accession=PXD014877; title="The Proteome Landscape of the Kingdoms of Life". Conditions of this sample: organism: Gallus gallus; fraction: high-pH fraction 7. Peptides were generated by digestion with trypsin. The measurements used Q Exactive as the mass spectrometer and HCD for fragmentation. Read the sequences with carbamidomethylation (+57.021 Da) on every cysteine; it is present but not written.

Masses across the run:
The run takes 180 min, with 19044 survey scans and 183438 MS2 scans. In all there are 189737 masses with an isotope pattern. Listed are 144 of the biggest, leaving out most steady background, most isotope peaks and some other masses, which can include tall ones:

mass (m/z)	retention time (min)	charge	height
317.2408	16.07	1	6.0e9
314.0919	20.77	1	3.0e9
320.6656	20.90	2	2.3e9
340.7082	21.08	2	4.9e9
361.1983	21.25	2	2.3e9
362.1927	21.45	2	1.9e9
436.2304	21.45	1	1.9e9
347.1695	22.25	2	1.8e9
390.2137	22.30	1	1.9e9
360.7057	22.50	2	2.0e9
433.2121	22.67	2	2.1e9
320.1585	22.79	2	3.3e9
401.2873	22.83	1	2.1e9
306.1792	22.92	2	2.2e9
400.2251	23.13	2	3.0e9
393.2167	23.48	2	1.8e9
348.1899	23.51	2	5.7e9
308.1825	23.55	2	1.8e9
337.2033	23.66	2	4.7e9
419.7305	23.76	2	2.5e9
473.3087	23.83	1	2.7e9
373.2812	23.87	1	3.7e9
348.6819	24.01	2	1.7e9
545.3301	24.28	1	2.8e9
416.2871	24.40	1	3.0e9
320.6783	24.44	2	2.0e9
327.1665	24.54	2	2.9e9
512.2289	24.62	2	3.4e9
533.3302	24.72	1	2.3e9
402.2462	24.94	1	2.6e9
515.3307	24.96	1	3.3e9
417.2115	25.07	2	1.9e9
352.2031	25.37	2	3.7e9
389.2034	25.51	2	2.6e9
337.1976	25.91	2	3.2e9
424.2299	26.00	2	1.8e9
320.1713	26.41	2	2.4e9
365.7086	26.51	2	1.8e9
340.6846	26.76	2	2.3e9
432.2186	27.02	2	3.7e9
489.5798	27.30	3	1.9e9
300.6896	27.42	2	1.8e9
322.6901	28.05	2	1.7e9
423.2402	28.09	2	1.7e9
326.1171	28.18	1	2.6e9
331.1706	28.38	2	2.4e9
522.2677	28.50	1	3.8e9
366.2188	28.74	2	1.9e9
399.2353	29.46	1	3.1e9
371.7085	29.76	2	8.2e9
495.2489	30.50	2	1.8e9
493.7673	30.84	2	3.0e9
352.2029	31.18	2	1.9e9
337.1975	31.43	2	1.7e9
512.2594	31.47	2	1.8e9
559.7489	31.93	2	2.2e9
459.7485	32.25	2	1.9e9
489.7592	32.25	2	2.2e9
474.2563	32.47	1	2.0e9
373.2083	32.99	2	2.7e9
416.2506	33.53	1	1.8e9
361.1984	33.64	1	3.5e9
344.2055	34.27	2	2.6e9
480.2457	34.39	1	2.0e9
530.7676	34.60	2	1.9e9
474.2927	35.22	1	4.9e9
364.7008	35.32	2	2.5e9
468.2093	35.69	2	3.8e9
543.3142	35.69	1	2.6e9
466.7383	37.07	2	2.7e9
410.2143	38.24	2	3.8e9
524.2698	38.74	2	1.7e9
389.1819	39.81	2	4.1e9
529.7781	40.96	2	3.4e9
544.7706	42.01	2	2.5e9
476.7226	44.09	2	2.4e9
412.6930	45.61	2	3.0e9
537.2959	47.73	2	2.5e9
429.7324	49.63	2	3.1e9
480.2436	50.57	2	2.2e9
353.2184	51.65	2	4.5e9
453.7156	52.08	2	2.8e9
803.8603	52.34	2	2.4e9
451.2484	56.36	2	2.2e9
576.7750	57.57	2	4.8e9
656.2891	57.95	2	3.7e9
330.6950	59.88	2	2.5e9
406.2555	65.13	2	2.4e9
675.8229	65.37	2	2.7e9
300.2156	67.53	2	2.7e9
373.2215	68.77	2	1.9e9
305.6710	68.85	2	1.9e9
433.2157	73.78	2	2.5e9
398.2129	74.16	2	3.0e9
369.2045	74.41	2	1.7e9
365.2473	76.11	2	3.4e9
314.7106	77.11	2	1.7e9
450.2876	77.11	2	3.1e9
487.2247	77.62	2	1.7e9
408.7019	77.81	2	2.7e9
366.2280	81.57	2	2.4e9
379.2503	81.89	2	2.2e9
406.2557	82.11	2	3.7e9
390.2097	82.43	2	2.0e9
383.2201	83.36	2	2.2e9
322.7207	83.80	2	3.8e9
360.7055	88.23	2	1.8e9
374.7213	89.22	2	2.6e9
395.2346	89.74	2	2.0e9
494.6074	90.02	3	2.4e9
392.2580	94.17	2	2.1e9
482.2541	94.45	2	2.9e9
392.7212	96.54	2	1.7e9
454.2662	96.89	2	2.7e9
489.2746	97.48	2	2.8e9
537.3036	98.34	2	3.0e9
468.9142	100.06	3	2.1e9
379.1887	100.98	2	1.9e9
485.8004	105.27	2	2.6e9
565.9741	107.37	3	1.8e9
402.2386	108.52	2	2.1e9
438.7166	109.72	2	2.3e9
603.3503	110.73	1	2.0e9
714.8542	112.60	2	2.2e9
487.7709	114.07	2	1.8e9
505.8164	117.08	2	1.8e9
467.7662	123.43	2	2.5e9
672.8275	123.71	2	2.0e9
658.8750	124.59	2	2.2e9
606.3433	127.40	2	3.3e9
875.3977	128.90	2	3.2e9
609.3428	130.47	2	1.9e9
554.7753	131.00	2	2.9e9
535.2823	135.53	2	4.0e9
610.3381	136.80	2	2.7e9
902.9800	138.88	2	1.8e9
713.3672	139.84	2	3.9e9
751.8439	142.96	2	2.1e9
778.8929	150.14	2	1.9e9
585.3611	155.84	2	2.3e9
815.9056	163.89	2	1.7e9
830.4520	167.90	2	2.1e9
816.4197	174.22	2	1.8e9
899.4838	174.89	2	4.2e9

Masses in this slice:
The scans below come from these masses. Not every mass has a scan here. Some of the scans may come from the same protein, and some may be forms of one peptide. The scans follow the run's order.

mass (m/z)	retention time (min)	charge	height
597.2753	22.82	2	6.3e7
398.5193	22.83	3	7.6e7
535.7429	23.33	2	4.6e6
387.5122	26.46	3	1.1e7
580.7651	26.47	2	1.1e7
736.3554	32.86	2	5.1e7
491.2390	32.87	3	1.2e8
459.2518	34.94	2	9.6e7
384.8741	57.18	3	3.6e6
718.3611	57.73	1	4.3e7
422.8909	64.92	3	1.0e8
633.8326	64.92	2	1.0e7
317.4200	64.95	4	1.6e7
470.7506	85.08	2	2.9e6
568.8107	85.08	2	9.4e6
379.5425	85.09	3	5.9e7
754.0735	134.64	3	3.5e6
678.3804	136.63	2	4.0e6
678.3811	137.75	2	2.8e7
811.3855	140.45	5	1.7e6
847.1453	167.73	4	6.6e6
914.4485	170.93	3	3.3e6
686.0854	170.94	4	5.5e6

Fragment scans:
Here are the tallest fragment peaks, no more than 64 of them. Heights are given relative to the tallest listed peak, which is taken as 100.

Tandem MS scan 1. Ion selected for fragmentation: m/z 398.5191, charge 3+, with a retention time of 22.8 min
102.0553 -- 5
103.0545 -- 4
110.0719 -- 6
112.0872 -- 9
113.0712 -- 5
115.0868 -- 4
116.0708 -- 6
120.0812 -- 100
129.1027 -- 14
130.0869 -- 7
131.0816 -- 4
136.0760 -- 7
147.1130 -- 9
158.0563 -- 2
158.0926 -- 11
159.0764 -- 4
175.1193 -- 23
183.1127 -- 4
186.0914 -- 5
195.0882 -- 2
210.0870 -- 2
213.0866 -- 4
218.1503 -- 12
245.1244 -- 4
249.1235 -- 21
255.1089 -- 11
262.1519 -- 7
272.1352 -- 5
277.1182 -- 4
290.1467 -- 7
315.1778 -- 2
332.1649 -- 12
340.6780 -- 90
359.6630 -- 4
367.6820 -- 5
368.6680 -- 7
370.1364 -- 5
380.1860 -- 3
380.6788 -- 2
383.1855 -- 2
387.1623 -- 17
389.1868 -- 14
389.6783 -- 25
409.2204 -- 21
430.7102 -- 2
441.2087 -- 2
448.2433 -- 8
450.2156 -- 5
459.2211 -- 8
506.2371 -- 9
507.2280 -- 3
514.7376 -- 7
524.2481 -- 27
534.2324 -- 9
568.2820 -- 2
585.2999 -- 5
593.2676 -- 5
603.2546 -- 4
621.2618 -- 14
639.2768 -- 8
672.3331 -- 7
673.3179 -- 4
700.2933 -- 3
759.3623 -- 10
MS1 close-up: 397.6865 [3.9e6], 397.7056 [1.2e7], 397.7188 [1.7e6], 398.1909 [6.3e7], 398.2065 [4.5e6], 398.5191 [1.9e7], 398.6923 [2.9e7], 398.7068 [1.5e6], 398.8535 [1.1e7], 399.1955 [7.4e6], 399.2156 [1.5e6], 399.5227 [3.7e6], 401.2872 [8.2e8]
Leading candidate: FEGTSSHTEAK - firm, 99%
What each peak is: 102.0553 imm(E), 110.0719 imm(H), 120.0812 imm(F), 129.1027 y1-18, 130.0869 y1-17, 147.1130 y1, 218.1503 y2, 249.1235 a2, 277.1182 b2, 380.1860 y7^2, 430.7102 y8^2, 448.2433 y4, 450.2156 y9-18^2, 459.2211 y9^2, 514.7376 y10-18^2, 585.2999 y5, 672.3331 y6, 759.3623 y7

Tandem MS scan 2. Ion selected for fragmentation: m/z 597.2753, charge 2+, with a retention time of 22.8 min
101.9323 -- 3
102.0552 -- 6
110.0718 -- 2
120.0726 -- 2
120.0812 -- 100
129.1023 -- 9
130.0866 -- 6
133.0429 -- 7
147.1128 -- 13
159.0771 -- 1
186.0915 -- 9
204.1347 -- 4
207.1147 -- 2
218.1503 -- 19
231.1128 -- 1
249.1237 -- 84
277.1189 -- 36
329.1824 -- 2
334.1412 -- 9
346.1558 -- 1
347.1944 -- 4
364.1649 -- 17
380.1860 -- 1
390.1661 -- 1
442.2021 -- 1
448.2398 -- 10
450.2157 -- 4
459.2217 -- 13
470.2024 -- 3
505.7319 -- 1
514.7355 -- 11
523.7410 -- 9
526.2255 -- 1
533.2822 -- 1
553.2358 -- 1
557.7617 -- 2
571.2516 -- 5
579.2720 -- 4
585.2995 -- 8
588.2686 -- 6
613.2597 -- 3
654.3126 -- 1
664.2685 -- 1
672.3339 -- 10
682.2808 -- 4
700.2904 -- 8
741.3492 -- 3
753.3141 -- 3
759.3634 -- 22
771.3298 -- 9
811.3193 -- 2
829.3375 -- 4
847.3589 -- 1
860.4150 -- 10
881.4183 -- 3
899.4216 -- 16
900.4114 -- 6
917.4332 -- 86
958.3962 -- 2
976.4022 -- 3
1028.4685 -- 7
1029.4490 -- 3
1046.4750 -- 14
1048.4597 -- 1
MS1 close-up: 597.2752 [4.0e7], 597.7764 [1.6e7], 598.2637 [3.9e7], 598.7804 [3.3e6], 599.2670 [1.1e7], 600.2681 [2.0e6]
The same neutral mass as scan 1, in a different charge state and at about the same time. Shared peaks include scan 1's y1, y2, y4, y5, y6, y7, y7^2 and y9^2.
Leading candidate: FEGTSSHTEAK - firm, 99%
What each peak is: 102.0552 imm(E), 110.0718 imm(H), 120.0812 imm(F), 129.1023 y1-18, 130.0866 y1-17, 147.1128 y1, 159.0771 int. GT, 218.1503 y2, 249.1237 a2, 277.1189 b2, 329.1824 y3-18, 334.1412 b3, 347.1944 y3, 380.1860 y7^2, 448.2398 y4, 450.2157 y9-18^2, 459.2217 y9^2, 514.7355 y10-18^2, 523.7410 y10^2, 585.2995 y5, 588.2686 precursor-18^2, 672.3339 y6, 741.3492 y7-18, 759.3634 y7, 847.3589 b8, 860.4150 y8, 899.4216 y9-18, 900.4114 y9-17, 917.4332 y9, 958.3962 b9-18, 976.4022 b9, 1028.4685 y10-18, 1029.4490 y10-17, 1046.4750 y10

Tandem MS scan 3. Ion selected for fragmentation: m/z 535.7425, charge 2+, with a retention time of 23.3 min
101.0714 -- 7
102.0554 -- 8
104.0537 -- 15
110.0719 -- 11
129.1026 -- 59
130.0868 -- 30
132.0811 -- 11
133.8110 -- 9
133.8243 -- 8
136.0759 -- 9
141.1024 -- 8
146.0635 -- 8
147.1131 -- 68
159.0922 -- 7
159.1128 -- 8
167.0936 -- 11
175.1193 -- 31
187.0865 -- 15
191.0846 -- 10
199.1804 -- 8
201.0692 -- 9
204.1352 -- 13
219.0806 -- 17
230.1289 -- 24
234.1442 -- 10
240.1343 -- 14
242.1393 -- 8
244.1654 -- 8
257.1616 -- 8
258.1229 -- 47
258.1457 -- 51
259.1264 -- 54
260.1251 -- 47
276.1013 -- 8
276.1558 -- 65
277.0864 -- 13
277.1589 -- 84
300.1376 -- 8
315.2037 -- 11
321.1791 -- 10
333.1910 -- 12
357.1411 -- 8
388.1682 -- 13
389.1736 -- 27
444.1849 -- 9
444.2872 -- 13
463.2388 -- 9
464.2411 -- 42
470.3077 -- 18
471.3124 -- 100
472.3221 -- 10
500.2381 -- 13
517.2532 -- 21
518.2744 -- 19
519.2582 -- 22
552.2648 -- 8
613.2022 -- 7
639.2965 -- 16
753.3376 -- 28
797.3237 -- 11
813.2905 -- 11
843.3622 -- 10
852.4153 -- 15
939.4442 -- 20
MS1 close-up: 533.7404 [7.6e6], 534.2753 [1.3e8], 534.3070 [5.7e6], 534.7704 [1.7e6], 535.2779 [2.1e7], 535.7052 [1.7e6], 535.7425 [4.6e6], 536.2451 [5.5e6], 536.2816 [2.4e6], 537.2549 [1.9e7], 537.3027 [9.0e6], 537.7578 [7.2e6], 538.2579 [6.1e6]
Leading candidate: MSVNSGSSSSK - firm, 99%
What each peak is: 104.0537 imm(M), 129.1026 y1-18, 130.0868 y1-17, 147.1131 y1, 191.0846 a2, 201.0692 b2-18, 219.0806 b2, 234.1442 y2, 300.1376 b3-18, 321.1791 y3, 552.2648 y6, 639.2965 y7, 753.3376 y8, 852.4153 y9, 939.4442 y10

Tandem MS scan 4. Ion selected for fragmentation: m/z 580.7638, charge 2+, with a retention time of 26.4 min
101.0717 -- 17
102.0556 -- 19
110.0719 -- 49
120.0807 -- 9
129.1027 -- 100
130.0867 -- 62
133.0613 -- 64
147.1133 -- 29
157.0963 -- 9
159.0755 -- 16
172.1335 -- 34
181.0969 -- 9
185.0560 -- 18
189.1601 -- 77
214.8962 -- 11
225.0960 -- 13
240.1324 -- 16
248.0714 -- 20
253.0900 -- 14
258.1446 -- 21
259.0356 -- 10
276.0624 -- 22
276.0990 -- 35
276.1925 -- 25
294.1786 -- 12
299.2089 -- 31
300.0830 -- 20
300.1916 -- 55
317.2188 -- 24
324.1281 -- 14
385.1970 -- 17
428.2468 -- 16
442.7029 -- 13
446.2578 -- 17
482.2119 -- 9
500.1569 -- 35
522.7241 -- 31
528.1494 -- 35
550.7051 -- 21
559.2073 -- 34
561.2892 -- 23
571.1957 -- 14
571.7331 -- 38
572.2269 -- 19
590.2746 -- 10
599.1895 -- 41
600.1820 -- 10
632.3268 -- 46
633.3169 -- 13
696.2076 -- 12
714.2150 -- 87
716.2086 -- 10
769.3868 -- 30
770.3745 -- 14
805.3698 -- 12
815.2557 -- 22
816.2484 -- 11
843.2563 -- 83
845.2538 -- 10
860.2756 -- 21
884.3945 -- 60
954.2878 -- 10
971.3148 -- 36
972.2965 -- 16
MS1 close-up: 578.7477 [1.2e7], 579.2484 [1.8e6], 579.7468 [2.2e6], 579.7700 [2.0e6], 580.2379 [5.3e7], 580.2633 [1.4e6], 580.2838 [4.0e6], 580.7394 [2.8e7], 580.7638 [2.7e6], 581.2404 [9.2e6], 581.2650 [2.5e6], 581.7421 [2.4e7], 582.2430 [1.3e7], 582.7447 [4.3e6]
Leading candidate: EPEGTSHEFK - good, 90%
What each peak is: 102.0556 a1, 110.0719 imm(H), 120.0807 imm(F), 129.1027 y1-18, 130.0867 y1-17, 147.1133 y1, 294.1786 y2, 805.3698 y7

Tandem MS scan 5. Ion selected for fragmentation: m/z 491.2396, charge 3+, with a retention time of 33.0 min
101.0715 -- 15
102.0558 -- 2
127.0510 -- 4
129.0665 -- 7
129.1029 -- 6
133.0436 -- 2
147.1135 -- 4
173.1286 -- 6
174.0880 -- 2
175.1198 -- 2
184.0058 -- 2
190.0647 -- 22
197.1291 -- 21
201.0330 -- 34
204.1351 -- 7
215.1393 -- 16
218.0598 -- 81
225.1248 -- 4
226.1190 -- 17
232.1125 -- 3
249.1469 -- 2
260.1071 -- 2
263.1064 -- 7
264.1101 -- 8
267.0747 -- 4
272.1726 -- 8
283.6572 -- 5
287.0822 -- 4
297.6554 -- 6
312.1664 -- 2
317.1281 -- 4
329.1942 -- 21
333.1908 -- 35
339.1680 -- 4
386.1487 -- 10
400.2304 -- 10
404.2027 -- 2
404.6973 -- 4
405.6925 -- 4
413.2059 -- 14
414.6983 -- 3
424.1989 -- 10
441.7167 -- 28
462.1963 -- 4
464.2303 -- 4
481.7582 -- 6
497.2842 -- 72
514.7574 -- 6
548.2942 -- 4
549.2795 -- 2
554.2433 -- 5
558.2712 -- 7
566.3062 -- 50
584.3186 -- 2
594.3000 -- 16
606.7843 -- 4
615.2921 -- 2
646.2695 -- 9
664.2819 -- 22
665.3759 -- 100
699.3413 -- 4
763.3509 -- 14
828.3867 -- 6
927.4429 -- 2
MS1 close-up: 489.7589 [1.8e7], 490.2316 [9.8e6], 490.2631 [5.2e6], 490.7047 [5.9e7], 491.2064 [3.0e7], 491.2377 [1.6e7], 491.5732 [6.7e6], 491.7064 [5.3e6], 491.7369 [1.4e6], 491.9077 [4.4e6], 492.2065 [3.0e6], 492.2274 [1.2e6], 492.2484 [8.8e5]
Leading candidate: EINSTVEHQTEGK - good, 90%
What each peak is: 101.0715 imm(Q), 102.0558 a1, 129.1029 y1-18, 147.1135 y1, 204.1351 y2, 215.1393 a2, 225.1248 b2-18, 339.1680 b3-18, 405.6925 y7-18^2, 414.6983 y7^2, 464.2303 y8^2, 514.7574 y9^2, 558.2712 y10^2, 606.7843 y11-17^2, 615.2921 y11^2, 699.3413 y6, 828.3867 y7, 927.4429 y8

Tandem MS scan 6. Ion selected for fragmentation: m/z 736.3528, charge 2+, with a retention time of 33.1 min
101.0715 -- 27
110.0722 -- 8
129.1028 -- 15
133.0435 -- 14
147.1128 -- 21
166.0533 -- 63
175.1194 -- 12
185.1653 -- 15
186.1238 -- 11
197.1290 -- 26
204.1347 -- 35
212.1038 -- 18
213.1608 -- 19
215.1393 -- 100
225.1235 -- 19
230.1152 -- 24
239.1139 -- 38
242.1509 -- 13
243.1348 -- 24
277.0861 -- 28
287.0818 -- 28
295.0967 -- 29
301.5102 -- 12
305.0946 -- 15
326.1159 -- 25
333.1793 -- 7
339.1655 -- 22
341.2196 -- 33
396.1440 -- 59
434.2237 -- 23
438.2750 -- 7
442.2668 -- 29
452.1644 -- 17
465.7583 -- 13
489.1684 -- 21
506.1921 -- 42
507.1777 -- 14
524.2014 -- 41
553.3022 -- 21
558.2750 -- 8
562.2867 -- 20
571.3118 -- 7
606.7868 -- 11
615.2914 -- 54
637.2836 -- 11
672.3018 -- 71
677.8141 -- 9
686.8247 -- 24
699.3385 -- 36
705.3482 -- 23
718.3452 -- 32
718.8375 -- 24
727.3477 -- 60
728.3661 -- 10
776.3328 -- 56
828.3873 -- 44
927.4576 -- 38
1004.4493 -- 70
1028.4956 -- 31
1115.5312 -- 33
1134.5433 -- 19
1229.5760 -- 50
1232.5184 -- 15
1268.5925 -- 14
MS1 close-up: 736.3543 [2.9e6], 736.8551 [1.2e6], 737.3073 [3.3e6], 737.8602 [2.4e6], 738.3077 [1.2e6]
The same neutral mass as scan 5, at another charge and at about the same time. Shared peaks include that scan's y1, y2, y6, y7, y8, y10^2 and y11^2.
Leading candidate: EINSTVEHQTEGK - firm, 99%
What each peak is: 101.0715 imm(Q), 110.0722 imm(H), 129.1028 y1-18, 147.1128 y1, 186.1238 y2-18, 204.1347 y2, 215.1393 a2, 225.1235 b2-18, 243.1348 b2, 333.1793 y3, 339.1655 b3-18, 434.2237 y4, 558.2750 y10^2, 562.2867 y5, 606.7868 y11-17^2, 615.2914 y11^2, 699.3385 y6, 727.3477 precursor-18^2, 828.3873 y7, 927.4576 y8, 1028.4956 y9, 1115.5312 y10, 1229.5760 y11, 1268.5925 b11

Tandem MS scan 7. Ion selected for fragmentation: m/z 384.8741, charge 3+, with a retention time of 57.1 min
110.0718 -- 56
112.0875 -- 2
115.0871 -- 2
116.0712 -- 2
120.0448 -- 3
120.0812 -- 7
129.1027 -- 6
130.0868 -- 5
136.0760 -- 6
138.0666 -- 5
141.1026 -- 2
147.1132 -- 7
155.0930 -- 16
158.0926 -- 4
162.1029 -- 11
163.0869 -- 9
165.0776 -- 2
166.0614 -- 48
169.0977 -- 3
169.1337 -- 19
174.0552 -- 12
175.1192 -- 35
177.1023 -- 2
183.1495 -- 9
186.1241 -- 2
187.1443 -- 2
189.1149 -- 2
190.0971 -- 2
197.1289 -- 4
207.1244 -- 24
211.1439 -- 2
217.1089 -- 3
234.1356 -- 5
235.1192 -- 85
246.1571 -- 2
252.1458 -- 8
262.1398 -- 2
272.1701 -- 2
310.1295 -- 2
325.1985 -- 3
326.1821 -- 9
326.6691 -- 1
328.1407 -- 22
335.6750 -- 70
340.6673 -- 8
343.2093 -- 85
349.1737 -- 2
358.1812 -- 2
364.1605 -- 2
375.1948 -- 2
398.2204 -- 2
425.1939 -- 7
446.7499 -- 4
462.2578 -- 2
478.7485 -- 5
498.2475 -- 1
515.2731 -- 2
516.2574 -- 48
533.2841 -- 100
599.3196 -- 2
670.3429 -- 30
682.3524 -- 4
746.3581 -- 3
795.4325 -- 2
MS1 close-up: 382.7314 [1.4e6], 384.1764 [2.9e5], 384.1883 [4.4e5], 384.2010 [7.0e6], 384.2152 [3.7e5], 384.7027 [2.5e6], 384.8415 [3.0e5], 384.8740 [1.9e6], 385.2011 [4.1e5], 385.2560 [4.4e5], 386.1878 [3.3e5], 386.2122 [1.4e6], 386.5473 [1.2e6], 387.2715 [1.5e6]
Leading candidate: PVPIM[Oxidation]HLSDK - good, 85% / something else - speculative, 15%
What each peak is: 110.0718 imm(H), 129.1027 y1-18, 130.0868 y1-17, 147.1132 y1, 169.1337 a2, 197.1289 b2, 262.1398 y2, 349.1737 y3, 446.7499 y8-64^2, 462.2578 y4, 478.7485 y8^2, 599.3196 y5, 682.3524 y6-64, 746.3581 y6

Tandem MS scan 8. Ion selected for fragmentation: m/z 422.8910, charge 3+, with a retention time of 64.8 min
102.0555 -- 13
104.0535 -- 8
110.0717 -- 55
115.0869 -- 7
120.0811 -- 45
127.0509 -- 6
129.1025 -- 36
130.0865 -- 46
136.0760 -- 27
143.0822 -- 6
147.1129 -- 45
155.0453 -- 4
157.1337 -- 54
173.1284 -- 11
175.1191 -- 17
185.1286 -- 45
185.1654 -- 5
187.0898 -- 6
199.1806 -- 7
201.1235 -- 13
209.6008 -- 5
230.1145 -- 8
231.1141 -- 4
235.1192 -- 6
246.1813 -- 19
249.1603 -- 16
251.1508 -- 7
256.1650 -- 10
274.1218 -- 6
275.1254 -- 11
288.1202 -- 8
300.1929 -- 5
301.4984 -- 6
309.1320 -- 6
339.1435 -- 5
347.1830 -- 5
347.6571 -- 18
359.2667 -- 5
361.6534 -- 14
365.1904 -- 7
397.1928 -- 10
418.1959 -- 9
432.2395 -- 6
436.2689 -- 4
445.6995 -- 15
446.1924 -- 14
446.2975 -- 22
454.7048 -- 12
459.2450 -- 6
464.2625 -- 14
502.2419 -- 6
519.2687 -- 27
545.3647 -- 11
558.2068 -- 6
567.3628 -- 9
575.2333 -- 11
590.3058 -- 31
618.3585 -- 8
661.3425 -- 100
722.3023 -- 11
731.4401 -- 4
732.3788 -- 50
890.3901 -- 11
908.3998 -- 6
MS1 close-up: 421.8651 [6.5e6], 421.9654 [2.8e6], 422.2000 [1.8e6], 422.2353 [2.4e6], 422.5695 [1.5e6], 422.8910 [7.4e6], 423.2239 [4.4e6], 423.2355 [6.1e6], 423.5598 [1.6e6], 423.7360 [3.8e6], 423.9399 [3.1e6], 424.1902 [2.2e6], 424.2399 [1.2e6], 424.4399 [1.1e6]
Leading candidate: GNHHEFVSLVK - firm, 99%
What each peak is: 102.0555 imm(E), 110.0717 imm(H), 120.0811 imm(F), 129.1025 y1-18, 130.0865 y1-17, 147.1129 y1, 155.0453 b2-17, 246.1813 y2, 288.1202 b5^2, 300.1929 int. VSL, 309.1320 b3, 359.2667 y3, 361.6534 b6^2, 418.1959 a4, 445.6995 b8-18^2, 446.1924 b4, 446.2975 y4, 454.7048 b8^2, 502.2419 b9-18^2, 545.3647 y5, 558.2068 b5-17, 575.2333 b5, 722.3023 b6, 890.3901 b8-18, 908.3998 b8

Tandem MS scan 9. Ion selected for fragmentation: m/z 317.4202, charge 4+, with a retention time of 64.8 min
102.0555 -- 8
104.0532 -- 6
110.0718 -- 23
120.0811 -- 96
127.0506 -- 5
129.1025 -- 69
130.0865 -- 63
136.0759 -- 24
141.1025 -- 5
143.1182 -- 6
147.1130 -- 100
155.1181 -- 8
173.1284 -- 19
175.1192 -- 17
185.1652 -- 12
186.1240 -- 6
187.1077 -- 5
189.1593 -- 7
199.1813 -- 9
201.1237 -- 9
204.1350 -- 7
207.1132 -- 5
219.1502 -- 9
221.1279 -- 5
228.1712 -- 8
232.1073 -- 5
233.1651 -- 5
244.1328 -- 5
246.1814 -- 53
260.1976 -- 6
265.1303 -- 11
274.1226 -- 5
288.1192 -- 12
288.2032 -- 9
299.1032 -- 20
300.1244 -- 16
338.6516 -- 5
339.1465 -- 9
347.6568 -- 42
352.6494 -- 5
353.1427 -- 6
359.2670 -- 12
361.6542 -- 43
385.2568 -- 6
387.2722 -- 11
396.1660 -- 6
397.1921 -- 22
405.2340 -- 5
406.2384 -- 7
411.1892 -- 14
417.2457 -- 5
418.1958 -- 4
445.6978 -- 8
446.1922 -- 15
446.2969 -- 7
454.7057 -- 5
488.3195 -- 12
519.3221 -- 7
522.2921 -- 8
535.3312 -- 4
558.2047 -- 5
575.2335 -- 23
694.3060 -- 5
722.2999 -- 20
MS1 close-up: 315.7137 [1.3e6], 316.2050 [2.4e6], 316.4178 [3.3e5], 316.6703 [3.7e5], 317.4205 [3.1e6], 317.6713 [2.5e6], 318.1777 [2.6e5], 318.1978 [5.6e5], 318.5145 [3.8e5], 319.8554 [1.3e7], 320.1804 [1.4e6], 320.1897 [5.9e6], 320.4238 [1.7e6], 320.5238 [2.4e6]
Same neutral mass as scan 8, in a different charge state and at about the same time. Shared peaks include that scan's b5^2, b6, b6^2, b8^2, y1, y2, y3 and y4.
Leading candidate: GNHHEFVSLVK - firm, 99%
What each peak is: 102.0555 imm(E), 110.0718 imm(H), 120.0811 imm(F), 129.1025 y1-18, 130.0865 y1-17, 147.1130 y1, 173.1284 int. SL-28, 187.1077 int. VS, 201.1237 int. SL, 228.1712 y2-18, 246.1814 y2, 288.1192 b5^2, 352.6494 b6-18^2, 353.1427 b6-17^2, 359.2670 y3, 361.6542 b6^2, 411.1892 b7^2, 418.1958 a4, 445.6978 b8-18^2, 446.1922 b4, 446.2969 y4, 454.7057 b8^2, 558.2047 b5-17, 575.2335 b5, 694.3060 a6, 722.2999 b6

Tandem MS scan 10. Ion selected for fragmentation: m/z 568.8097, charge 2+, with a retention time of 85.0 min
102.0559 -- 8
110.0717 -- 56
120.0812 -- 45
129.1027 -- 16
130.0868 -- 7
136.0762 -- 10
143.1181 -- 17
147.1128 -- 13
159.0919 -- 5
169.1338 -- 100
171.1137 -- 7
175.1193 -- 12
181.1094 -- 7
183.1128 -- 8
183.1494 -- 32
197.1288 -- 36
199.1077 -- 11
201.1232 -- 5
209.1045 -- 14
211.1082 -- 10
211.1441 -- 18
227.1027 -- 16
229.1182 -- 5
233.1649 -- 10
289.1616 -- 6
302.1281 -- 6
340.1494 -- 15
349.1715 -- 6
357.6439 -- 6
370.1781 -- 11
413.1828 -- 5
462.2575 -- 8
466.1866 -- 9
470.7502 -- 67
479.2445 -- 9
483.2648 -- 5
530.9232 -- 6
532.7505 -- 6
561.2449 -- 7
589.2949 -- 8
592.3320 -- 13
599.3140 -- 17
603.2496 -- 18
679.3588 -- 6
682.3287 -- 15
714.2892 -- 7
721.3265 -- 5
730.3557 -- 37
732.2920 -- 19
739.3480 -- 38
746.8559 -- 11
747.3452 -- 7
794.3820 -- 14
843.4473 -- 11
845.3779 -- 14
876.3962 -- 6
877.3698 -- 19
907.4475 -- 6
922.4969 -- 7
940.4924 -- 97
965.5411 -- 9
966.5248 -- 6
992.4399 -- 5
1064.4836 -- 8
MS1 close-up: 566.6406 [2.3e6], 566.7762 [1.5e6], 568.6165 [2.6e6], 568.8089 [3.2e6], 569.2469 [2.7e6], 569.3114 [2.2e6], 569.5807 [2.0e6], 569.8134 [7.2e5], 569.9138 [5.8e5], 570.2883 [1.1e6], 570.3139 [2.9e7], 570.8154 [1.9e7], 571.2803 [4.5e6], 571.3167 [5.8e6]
Relative to scan 7, this peptide measures about 16.00 Da lighter. Shared peaks include that scan's b2, y1, y3, y4 and y5. Shifted by that mass, divided by the ion's charge: scan 7's y6 to 730.3557, y8^2 to 470.7502.
Leading candidate: PVPIMHLSDK - firm, 99%
What each peak is: 110.0717 imm(H), 129.1027 y1-18, 130.0868 y1-17, 147.1128 y1, 169.1338 a2, 183.1128 int. LS-18, 183.1494 int. PI-28, 197.1288 b2, 201.1232 int. LS, 211.1441 int. PI, 349.1715 y3, 462.2575 y4, 470.7502 y8^2, 479.2445 int. PIMH, 592.3320 int. PIMHL, 599.3140 y5, 679.3588 int. PIMHLS, 730.3557 y6, 843.4473 y7, 940.4924 y8

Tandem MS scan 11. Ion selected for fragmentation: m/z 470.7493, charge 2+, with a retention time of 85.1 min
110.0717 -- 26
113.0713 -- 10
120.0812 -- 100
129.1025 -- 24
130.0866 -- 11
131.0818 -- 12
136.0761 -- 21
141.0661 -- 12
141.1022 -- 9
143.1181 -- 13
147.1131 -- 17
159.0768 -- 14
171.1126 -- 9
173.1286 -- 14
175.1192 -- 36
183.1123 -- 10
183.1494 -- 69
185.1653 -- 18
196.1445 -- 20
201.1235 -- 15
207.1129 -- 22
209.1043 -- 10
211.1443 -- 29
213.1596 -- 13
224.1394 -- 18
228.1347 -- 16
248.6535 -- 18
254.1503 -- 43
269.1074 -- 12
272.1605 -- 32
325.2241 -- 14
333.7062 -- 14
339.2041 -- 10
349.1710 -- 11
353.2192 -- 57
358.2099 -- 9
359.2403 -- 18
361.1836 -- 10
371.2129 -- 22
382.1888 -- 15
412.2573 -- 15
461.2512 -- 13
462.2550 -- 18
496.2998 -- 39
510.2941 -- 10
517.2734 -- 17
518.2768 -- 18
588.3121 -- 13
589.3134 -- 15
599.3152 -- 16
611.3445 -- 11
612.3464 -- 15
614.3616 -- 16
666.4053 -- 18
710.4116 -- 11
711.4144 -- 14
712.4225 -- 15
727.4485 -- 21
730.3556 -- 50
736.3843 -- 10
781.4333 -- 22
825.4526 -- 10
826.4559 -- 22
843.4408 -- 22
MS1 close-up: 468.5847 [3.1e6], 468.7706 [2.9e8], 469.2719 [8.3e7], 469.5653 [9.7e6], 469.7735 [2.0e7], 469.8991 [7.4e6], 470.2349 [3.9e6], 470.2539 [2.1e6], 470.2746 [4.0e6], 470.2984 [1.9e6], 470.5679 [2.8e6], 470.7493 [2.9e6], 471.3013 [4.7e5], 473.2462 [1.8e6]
Against scan 10, this peptide measures about 196.12 Da lighter. The two peak together, so the shorter may have broken off the longer in the ion source. Shared peaks include that scan's y1, y3, y4, y5, y6 and y7.
Leading candidate: PIMHLSDK - firm, 99%
What each peak is: 110.0717 imm(H), 129.1025 y1-18, 130.0866 y1-17, 147.1131 y1, 183.1494 a2, 211.1443 b2, 349.1710 y3, 382.1888 int. IMH, 462.2550 y4, 599.3152 y5, 730.3556 y6, 843.4408 y7

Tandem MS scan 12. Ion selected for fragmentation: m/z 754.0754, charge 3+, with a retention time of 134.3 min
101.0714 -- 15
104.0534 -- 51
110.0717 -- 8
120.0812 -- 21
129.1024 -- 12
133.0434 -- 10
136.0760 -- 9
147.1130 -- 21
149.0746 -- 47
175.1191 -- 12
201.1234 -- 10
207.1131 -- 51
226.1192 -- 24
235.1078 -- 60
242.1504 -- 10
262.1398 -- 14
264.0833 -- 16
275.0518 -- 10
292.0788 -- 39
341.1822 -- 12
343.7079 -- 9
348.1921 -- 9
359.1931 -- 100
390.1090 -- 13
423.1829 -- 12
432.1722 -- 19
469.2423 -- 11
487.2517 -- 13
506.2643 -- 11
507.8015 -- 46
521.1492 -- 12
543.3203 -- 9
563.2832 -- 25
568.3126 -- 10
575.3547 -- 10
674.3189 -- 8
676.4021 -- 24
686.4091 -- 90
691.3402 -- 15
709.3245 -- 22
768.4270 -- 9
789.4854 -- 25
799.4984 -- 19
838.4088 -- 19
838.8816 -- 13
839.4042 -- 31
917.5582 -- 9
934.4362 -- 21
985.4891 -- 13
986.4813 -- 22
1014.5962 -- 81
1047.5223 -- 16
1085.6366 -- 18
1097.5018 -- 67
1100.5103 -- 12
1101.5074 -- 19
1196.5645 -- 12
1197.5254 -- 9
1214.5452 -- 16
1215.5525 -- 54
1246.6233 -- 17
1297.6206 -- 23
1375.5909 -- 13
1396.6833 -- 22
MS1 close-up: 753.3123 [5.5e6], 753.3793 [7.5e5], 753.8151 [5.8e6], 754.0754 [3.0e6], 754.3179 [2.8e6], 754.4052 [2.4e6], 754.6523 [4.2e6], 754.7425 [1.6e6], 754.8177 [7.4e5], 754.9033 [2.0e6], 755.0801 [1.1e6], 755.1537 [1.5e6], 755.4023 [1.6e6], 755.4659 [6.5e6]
Leading candidate: NENIHTPGALQAPQLTSTVLR - firm, 99%
What each peak is: 101.0714 imm(Q), 110.0717 imm(H), 175.1191 y1, 226.1192 int. PGA, 242.1504 int. GAL, 507.8015 y9^2, 543.3203 y10^2, 575.3547 y5, 676.4021 y6, 709.3245 b6, 789.4854 y7, 917.5582 y8, 934.4362 b9, 1014.5962 y9, 1047.5223 b10, 1085.6366 y10, 1246.6233 b12

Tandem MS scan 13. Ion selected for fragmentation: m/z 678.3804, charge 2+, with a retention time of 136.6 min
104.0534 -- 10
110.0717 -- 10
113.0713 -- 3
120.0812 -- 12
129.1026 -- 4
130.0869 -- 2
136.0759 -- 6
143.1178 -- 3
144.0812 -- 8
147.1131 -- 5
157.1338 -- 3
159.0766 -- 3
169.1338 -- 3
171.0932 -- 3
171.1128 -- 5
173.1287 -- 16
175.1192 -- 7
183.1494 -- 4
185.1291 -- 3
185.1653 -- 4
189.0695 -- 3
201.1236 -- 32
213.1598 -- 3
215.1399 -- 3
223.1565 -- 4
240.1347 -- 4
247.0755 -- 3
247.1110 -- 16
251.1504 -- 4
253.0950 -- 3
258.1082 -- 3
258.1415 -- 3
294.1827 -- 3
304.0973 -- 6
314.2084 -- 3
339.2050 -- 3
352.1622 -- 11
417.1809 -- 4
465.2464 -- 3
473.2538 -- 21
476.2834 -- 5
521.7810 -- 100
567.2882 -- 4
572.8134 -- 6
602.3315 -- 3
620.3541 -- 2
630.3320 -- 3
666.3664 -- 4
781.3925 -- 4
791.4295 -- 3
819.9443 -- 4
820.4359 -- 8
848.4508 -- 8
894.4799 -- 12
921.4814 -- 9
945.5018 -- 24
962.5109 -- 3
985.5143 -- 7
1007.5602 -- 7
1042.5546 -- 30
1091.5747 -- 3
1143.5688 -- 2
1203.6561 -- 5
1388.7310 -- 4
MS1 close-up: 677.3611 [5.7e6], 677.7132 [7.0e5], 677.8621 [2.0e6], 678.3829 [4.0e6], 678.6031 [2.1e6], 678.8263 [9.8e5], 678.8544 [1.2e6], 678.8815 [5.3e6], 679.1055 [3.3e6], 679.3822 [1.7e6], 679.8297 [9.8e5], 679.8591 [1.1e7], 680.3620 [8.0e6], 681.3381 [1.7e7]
Leading candidate: SLLPPGSIDSLTR - firm, 99%
What each peak is: 173.1287 a2, 175.1192 y1, 201.1236 b2, 215.1399 int. LT, 314.2084 b3, 473.2538 y9^2, 476.2834 y4, 521.7810 y10^2, 791.4295 y7, 848.4508 y8, 945.5018 y9, 1042.5546 y10

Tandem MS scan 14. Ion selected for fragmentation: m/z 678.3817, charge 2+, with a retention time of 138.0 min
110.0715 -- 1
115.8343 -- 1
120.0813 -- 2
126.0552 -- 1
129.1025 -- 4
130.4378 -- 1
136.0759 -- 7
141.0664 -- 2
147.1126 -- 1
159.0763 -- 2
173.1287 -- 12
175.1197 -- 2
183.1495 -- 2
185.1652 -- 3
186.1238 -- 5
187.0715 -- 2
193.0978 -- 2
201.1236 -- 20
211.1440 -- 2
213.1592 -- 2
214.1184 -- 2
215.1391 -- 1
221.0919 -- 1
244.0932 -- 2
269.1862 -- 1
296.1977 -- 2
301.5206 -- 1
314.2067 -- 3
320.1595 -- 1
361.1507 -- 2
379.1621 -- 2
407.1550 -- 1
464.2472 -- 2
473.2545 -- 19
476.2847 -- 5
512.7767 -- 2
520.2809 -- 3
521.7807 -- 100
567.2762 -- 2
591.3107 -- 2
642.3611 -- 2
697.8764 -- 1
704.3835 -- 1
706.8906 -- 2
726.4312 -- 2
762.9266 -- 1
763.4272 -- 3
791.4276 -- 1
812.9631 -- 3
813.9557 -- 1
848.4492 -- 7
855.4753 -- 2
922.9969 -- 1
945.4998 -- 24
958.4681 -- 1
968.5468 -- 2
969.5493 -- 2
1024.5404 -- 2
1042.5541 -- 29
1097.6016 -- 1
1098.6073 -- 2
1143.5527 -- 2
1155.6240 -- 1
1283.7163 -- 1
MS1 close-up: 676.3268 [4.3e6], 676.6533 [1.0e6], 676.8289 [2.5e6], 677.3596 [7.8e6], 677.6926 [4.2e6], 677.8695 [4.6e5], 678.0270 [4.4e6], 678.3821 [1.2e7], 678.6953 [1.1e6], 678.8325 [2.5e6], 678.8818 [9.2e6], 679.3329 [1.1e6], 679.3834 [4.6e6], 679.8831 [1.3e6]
Same precursor as scan 13. Shared peaks include that scan's y1, y4, y7, y8, y9, y9^2, y10 and y10^2.
Leading candidate: SLLPPGSIDSLTR - firm, 99%
What each peak is: 173.1287 a2, 175.1197 y1, 183.1495 int. LP-28, 201.1236 b2, 211.1440 int. LP, 215.1391 int. LT, 296.1977 b3-18, 314.2067 b3, 464.2472 y9-18^2, 473.2545 y9^2, 476.2847 y4, 512.7767 y10-18^2, 521.7807 y10^2, 567.2762 int. PPGSID, 591.3107 y5, 791.4276 y7, 848.4492 y8, 945.4998 y9, 1024.5404 y10-18, 1042.5541 y10
Probably mixed in: ADGYVLEGKELEFYLRK (3+), giving 147.1126 y1, 187.0715 b2, 244.0932 b3, 407.1550 b4, 726.4312 y5, 855.4753 y6, 1097.6016 y8

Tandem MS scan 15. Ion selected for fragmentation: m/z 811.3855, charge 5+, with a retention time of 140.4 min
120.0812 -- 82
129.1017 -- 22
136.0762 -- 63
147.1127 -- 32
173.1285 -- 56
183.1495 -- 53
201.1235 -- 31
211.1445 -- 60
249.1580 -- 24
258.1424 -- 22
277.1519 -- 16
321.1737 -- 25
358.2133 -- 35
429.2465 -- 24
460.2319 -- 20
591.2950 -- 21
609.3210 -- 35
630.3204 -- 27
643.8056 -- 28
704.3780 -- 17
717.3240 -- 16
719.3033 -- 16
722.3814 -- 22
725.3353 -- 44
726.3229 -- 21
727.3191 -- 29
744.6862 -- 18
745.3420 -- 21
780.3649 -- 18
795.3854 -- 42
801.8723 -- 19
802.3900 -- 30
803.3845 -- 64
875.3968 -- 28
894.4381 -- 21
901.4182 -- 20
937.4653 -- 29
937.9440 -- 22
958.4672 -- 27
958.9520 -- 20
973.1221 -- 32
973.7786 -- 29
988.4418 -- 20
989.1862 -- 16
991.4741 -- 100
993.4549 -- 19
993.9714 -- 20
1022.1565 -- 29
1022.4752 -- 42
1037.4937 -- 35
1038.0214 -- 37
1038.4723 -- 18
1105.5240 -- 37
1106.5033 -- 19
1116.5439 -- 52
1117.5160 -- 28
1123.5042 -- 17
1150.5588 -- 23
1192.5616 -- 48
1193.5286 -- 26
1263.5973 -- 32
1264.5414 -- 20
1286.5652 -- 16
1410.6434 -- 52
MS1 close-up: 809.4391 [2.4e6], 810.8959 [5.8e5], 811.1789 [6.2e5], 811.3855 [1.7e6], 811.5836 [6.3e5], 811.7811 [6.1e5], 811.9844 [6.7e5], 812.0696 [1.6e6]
Leading candidate: not identified

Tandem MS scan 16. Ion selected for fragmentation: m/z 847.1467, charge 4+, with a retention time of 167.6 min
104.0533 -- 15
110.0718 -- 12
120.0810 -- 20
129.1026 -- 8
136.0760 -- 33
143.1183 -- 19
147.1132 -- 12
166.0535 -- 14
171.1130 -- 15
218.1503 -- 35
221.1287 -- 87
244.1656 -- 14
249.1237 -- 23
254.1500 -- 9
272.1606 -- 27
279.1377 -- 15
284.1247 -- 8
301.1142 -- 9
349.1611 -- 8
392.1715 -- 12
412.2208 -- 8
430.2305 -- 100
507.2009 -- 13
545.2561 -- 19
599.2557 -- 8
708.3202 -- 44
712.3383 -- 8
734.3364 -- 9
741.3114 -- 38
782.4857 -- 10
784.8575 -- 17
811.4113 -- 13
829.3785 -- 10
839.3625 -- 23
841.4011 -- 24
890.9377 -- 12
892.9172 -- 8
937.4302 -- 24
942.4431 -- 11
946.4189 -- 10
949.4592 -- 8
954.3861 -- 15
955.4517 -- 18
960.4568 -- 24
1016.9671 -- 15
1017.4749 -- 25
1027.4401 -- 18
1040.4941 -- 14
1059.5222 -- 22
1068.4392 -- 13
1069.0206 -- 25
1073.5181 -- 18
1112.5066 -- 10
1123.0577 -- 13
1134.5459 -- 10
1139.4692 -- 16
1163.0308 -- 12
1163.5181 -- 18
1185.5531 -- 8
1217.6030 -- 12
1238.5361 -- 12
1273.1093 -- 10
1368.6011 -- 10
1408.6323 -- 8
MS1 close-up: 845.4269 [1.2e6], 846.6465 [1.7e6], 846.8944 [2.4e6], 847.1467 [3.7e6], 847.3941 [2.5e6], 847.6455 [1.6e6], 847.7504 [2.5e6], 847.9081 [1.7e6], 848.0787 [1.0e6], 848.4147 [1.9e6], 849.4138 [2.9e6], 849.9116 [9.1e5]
Leading candidate: none found

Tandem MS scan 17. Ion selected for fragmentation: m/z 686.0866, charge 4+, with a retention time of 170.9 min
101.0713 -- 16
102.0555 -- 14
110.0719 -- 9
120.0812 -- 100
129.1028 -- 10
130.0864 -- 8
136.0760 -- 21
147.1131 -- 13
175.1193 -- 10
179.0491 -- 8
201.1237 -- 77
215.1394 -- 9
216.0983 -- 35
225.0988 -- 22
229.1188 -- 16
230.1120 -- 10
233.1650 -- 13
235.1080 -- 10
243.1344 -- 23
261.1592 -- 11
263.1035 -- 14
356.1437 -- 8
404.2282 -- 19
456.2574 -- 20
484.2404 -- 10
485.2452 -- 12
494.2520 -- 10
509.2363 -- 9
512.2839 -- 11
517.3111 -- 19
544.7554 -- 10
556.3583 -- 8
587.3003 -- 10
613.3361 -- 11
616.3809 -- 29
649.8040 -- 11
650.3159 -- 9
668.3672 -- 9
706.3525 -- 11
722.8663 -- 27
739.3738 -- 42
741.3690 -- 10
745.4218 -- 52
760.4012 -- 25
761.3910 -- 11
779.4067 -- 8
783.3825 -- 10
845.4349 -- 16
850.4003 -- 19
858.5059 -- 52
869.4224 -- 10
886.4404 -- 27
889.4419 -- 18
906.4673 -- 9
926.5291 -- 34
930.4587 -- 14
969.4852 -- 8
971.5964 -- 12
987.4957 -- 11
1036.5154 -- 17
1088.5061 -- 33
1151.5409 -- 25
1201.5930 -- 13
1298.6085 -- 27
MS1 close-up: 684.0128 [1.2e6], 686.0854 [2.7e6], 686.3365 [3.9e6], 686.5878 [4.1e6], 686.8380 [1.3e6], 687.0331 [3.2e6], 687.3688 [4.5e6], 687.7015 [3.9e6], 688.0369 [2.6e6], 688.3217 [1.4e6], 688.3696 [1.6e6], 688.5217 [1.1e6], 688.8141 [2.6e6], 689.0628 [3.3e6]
Leading candidate: DLARPGEFTQSQIFDFEFTHVEK - firm, 99%
What each peak is: 101.0713 imm(Q), 102.0555 imm(E), 110.0719 imm(H), 120.0812 imm(F), 129.1028 y1-18, 130.0864 y1-17, 147.1131 y1, 201.1237 a2, 216.0983 int. QS, 229.1188 b2, 230.1120 int. TQ, 233.1650 int. IF-28, 235.1080 int. FD-28, 261.1592 int. IF, 263.1035 int. FD, 456.2574 b4, 485.2452 b9-18^2, 494.2520 b9^2, 512.2839 y4, 613.3361 y5, 649.8040 y10^2, 706.3525 y11^2, 739.3738 b7, 760.4012 y6, 869.4224 b8-17, 886.4404 b8, 889.4419 y7, 969.4852 b9-18, 987.4957 b9, 1036.5154 y8, 1151.5409 y9, 1298.6085 y10

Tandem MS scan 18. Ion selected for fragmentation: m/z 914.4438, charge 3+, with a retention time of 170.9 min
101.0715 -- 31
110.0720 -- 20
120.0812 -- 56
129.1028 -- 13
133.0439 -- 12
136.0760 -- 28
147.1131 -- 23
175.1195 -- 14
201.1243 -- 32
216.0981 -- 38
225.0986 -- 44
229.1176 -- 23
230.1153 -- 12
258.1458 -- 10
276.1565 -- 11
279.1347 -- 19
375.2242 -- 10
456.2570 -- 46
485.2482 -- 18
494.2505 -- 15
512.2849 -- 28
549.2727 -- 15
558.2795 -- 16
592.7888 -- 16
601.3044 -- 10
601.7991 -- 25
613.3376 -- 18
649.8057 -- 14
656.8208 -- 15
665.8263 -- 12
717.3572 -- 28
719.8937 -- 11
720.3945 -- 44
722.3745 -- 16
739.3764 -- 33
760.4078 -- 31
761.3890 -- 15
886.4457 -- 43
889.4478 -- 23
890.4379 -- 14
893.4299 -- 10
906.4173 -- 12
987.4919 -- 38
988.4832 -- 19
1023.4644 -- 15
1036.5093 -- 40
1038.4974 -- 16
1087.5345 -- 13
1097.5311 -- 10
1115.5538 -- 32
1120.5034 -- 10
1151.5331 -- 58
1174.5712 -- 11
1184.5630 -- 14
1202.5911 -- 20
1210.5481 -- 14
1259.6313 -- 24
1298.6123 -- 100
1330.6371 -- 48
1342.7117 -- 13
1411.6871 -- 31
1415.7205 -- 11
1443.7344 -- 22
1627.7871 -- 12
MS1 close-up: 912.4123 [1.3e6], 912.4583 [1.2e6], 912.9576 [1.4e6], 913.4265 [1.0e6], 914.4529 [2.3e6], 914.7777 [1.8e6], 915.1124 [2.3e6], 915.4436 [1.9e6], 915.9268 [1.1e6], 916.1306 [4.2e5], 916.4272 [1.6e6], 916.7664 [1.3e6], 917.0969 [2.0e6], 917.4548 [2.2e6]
Same neutral mass as scan 17, in a different charge state and at about the same time. Shared peaks include scan 17's y4, y5, y6, y7, y8, y9, y10 and y10^2.
Leading candidate: DLARPGEFTQSQIFDFEFTHVEK - firm, 99%
What each peak is: 101.0715 imm(Q), 110.0720 imm(H), 120.0812 imm(F), 129.1028 y1-18, 147.1131 y1, 201.1243 a2, 216.0981 int. QS, 229.1176 b2, 230.1153 int. TQ, 258.1458 y2-18, 276.1565 y2, 375.2242 y3, 456.2570 b4, 485.2482 b9-18^2, 494.2505 b9^2, 512.2849 y4, 549.2727 b10-18^2, 558.2795 b10^2, 592.7888 b11-18^2, 601.7991 b11^2, 613.3376 y5, 649.8057 y10^2, 656.8208 b12-18^2, 665.8263 b12^2, 722.3745 b13^2, 739.3764 b7, 760.4078 y6, 886.4457 b8, 889.4478 y7, 987.4919 b9, 1036.5093 y8, 1097.5311 b10-18, 1115.5538 b10, 1151.5331 y9, 1184.5630 b11-18, 1202.5911 b11, 1298.6123 y10, 1330.6371 b12, 1411.6871 y11, 1443.7344 b13

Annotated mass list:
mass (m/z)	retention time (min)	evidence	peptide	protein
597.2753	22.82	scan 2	FEGTSSHTEAK	VPS26B
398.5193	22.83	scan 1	FEGTSSHTEAK	VPS26B
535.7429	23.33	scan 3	MSVNSGSSSSK	STAG1
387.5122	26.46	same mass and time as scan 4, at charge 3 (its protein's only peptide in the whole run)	EPEGTSHEFK	MTF2 (rests on one peptide)
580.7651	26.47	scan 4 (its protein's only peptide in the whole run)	EPEGTSHEFK	MTF2 (rests on one peptide)
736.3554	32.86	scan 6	EINSTVEHQTEGK	SERPINB2
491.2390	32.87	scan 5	EINSTVEHQTEGK	SERPINB2
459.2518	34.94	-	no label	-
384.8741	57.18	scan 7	PVPIM[Oxidation]HLSDK	SERPINB2
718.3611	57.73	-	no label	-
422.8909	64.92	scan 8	GNHHEFVSLVK	VPS26B (or a close relative)
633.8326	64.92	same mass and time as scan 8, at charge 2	GNHHEFVSLVK	VPS26B (or a close relative)
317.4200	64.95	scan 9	GNHHEFVSLVK	VPS26B (or a close relative)
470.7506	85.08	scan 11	PIMHLSDK	SERPINB2
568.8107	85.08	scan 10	PVPIMHLSDK	SERPINB2
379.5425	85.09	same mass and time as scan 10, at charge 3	PVPIMHLSDK	SERPINB2
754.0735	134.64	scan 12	NENIHTPGALQAPQLTSTVLR	STAG1
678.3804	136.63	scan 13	SLLPPGSIDSLTR	SERPINB2
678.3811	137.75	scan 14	SLLPPGSIDSLTR	SERPINB2
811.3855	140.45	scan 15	no label	-
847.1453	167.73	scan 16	no label	-
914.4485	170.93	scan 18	DLARPGEFTQSQIFDFEFTHVEK	VPS26B
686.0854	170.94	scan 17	DLARPGEFTQSQIFDFEFTHVEK	VPS26B

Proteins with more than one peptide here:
- Scans 1, 2, 8, 9, 17 and 18: 3 peptides of VPS26 retromer complex component B (VPS26B, A0A8V0ZX97). These scans cover residues 123-156 and 356-366 of its 378 residues. 1 of the peptides could also come from a close relative.
- Scans 3 and 12: 2 peptides of Cohesin subunit SA (STAG1, A0A8V0ZQ05). These scans cover residues 1061-1071 and 1102-1122 of its 1271 residues.
- Scans 5, 6, 7, 10, 11, 13 and 14: 4 peptides of Serpin family B member 2 (SERPINB2, A0A8V0YC35). These scans cover residues 168-180, 183-195 and 231-240 of its 412 residues.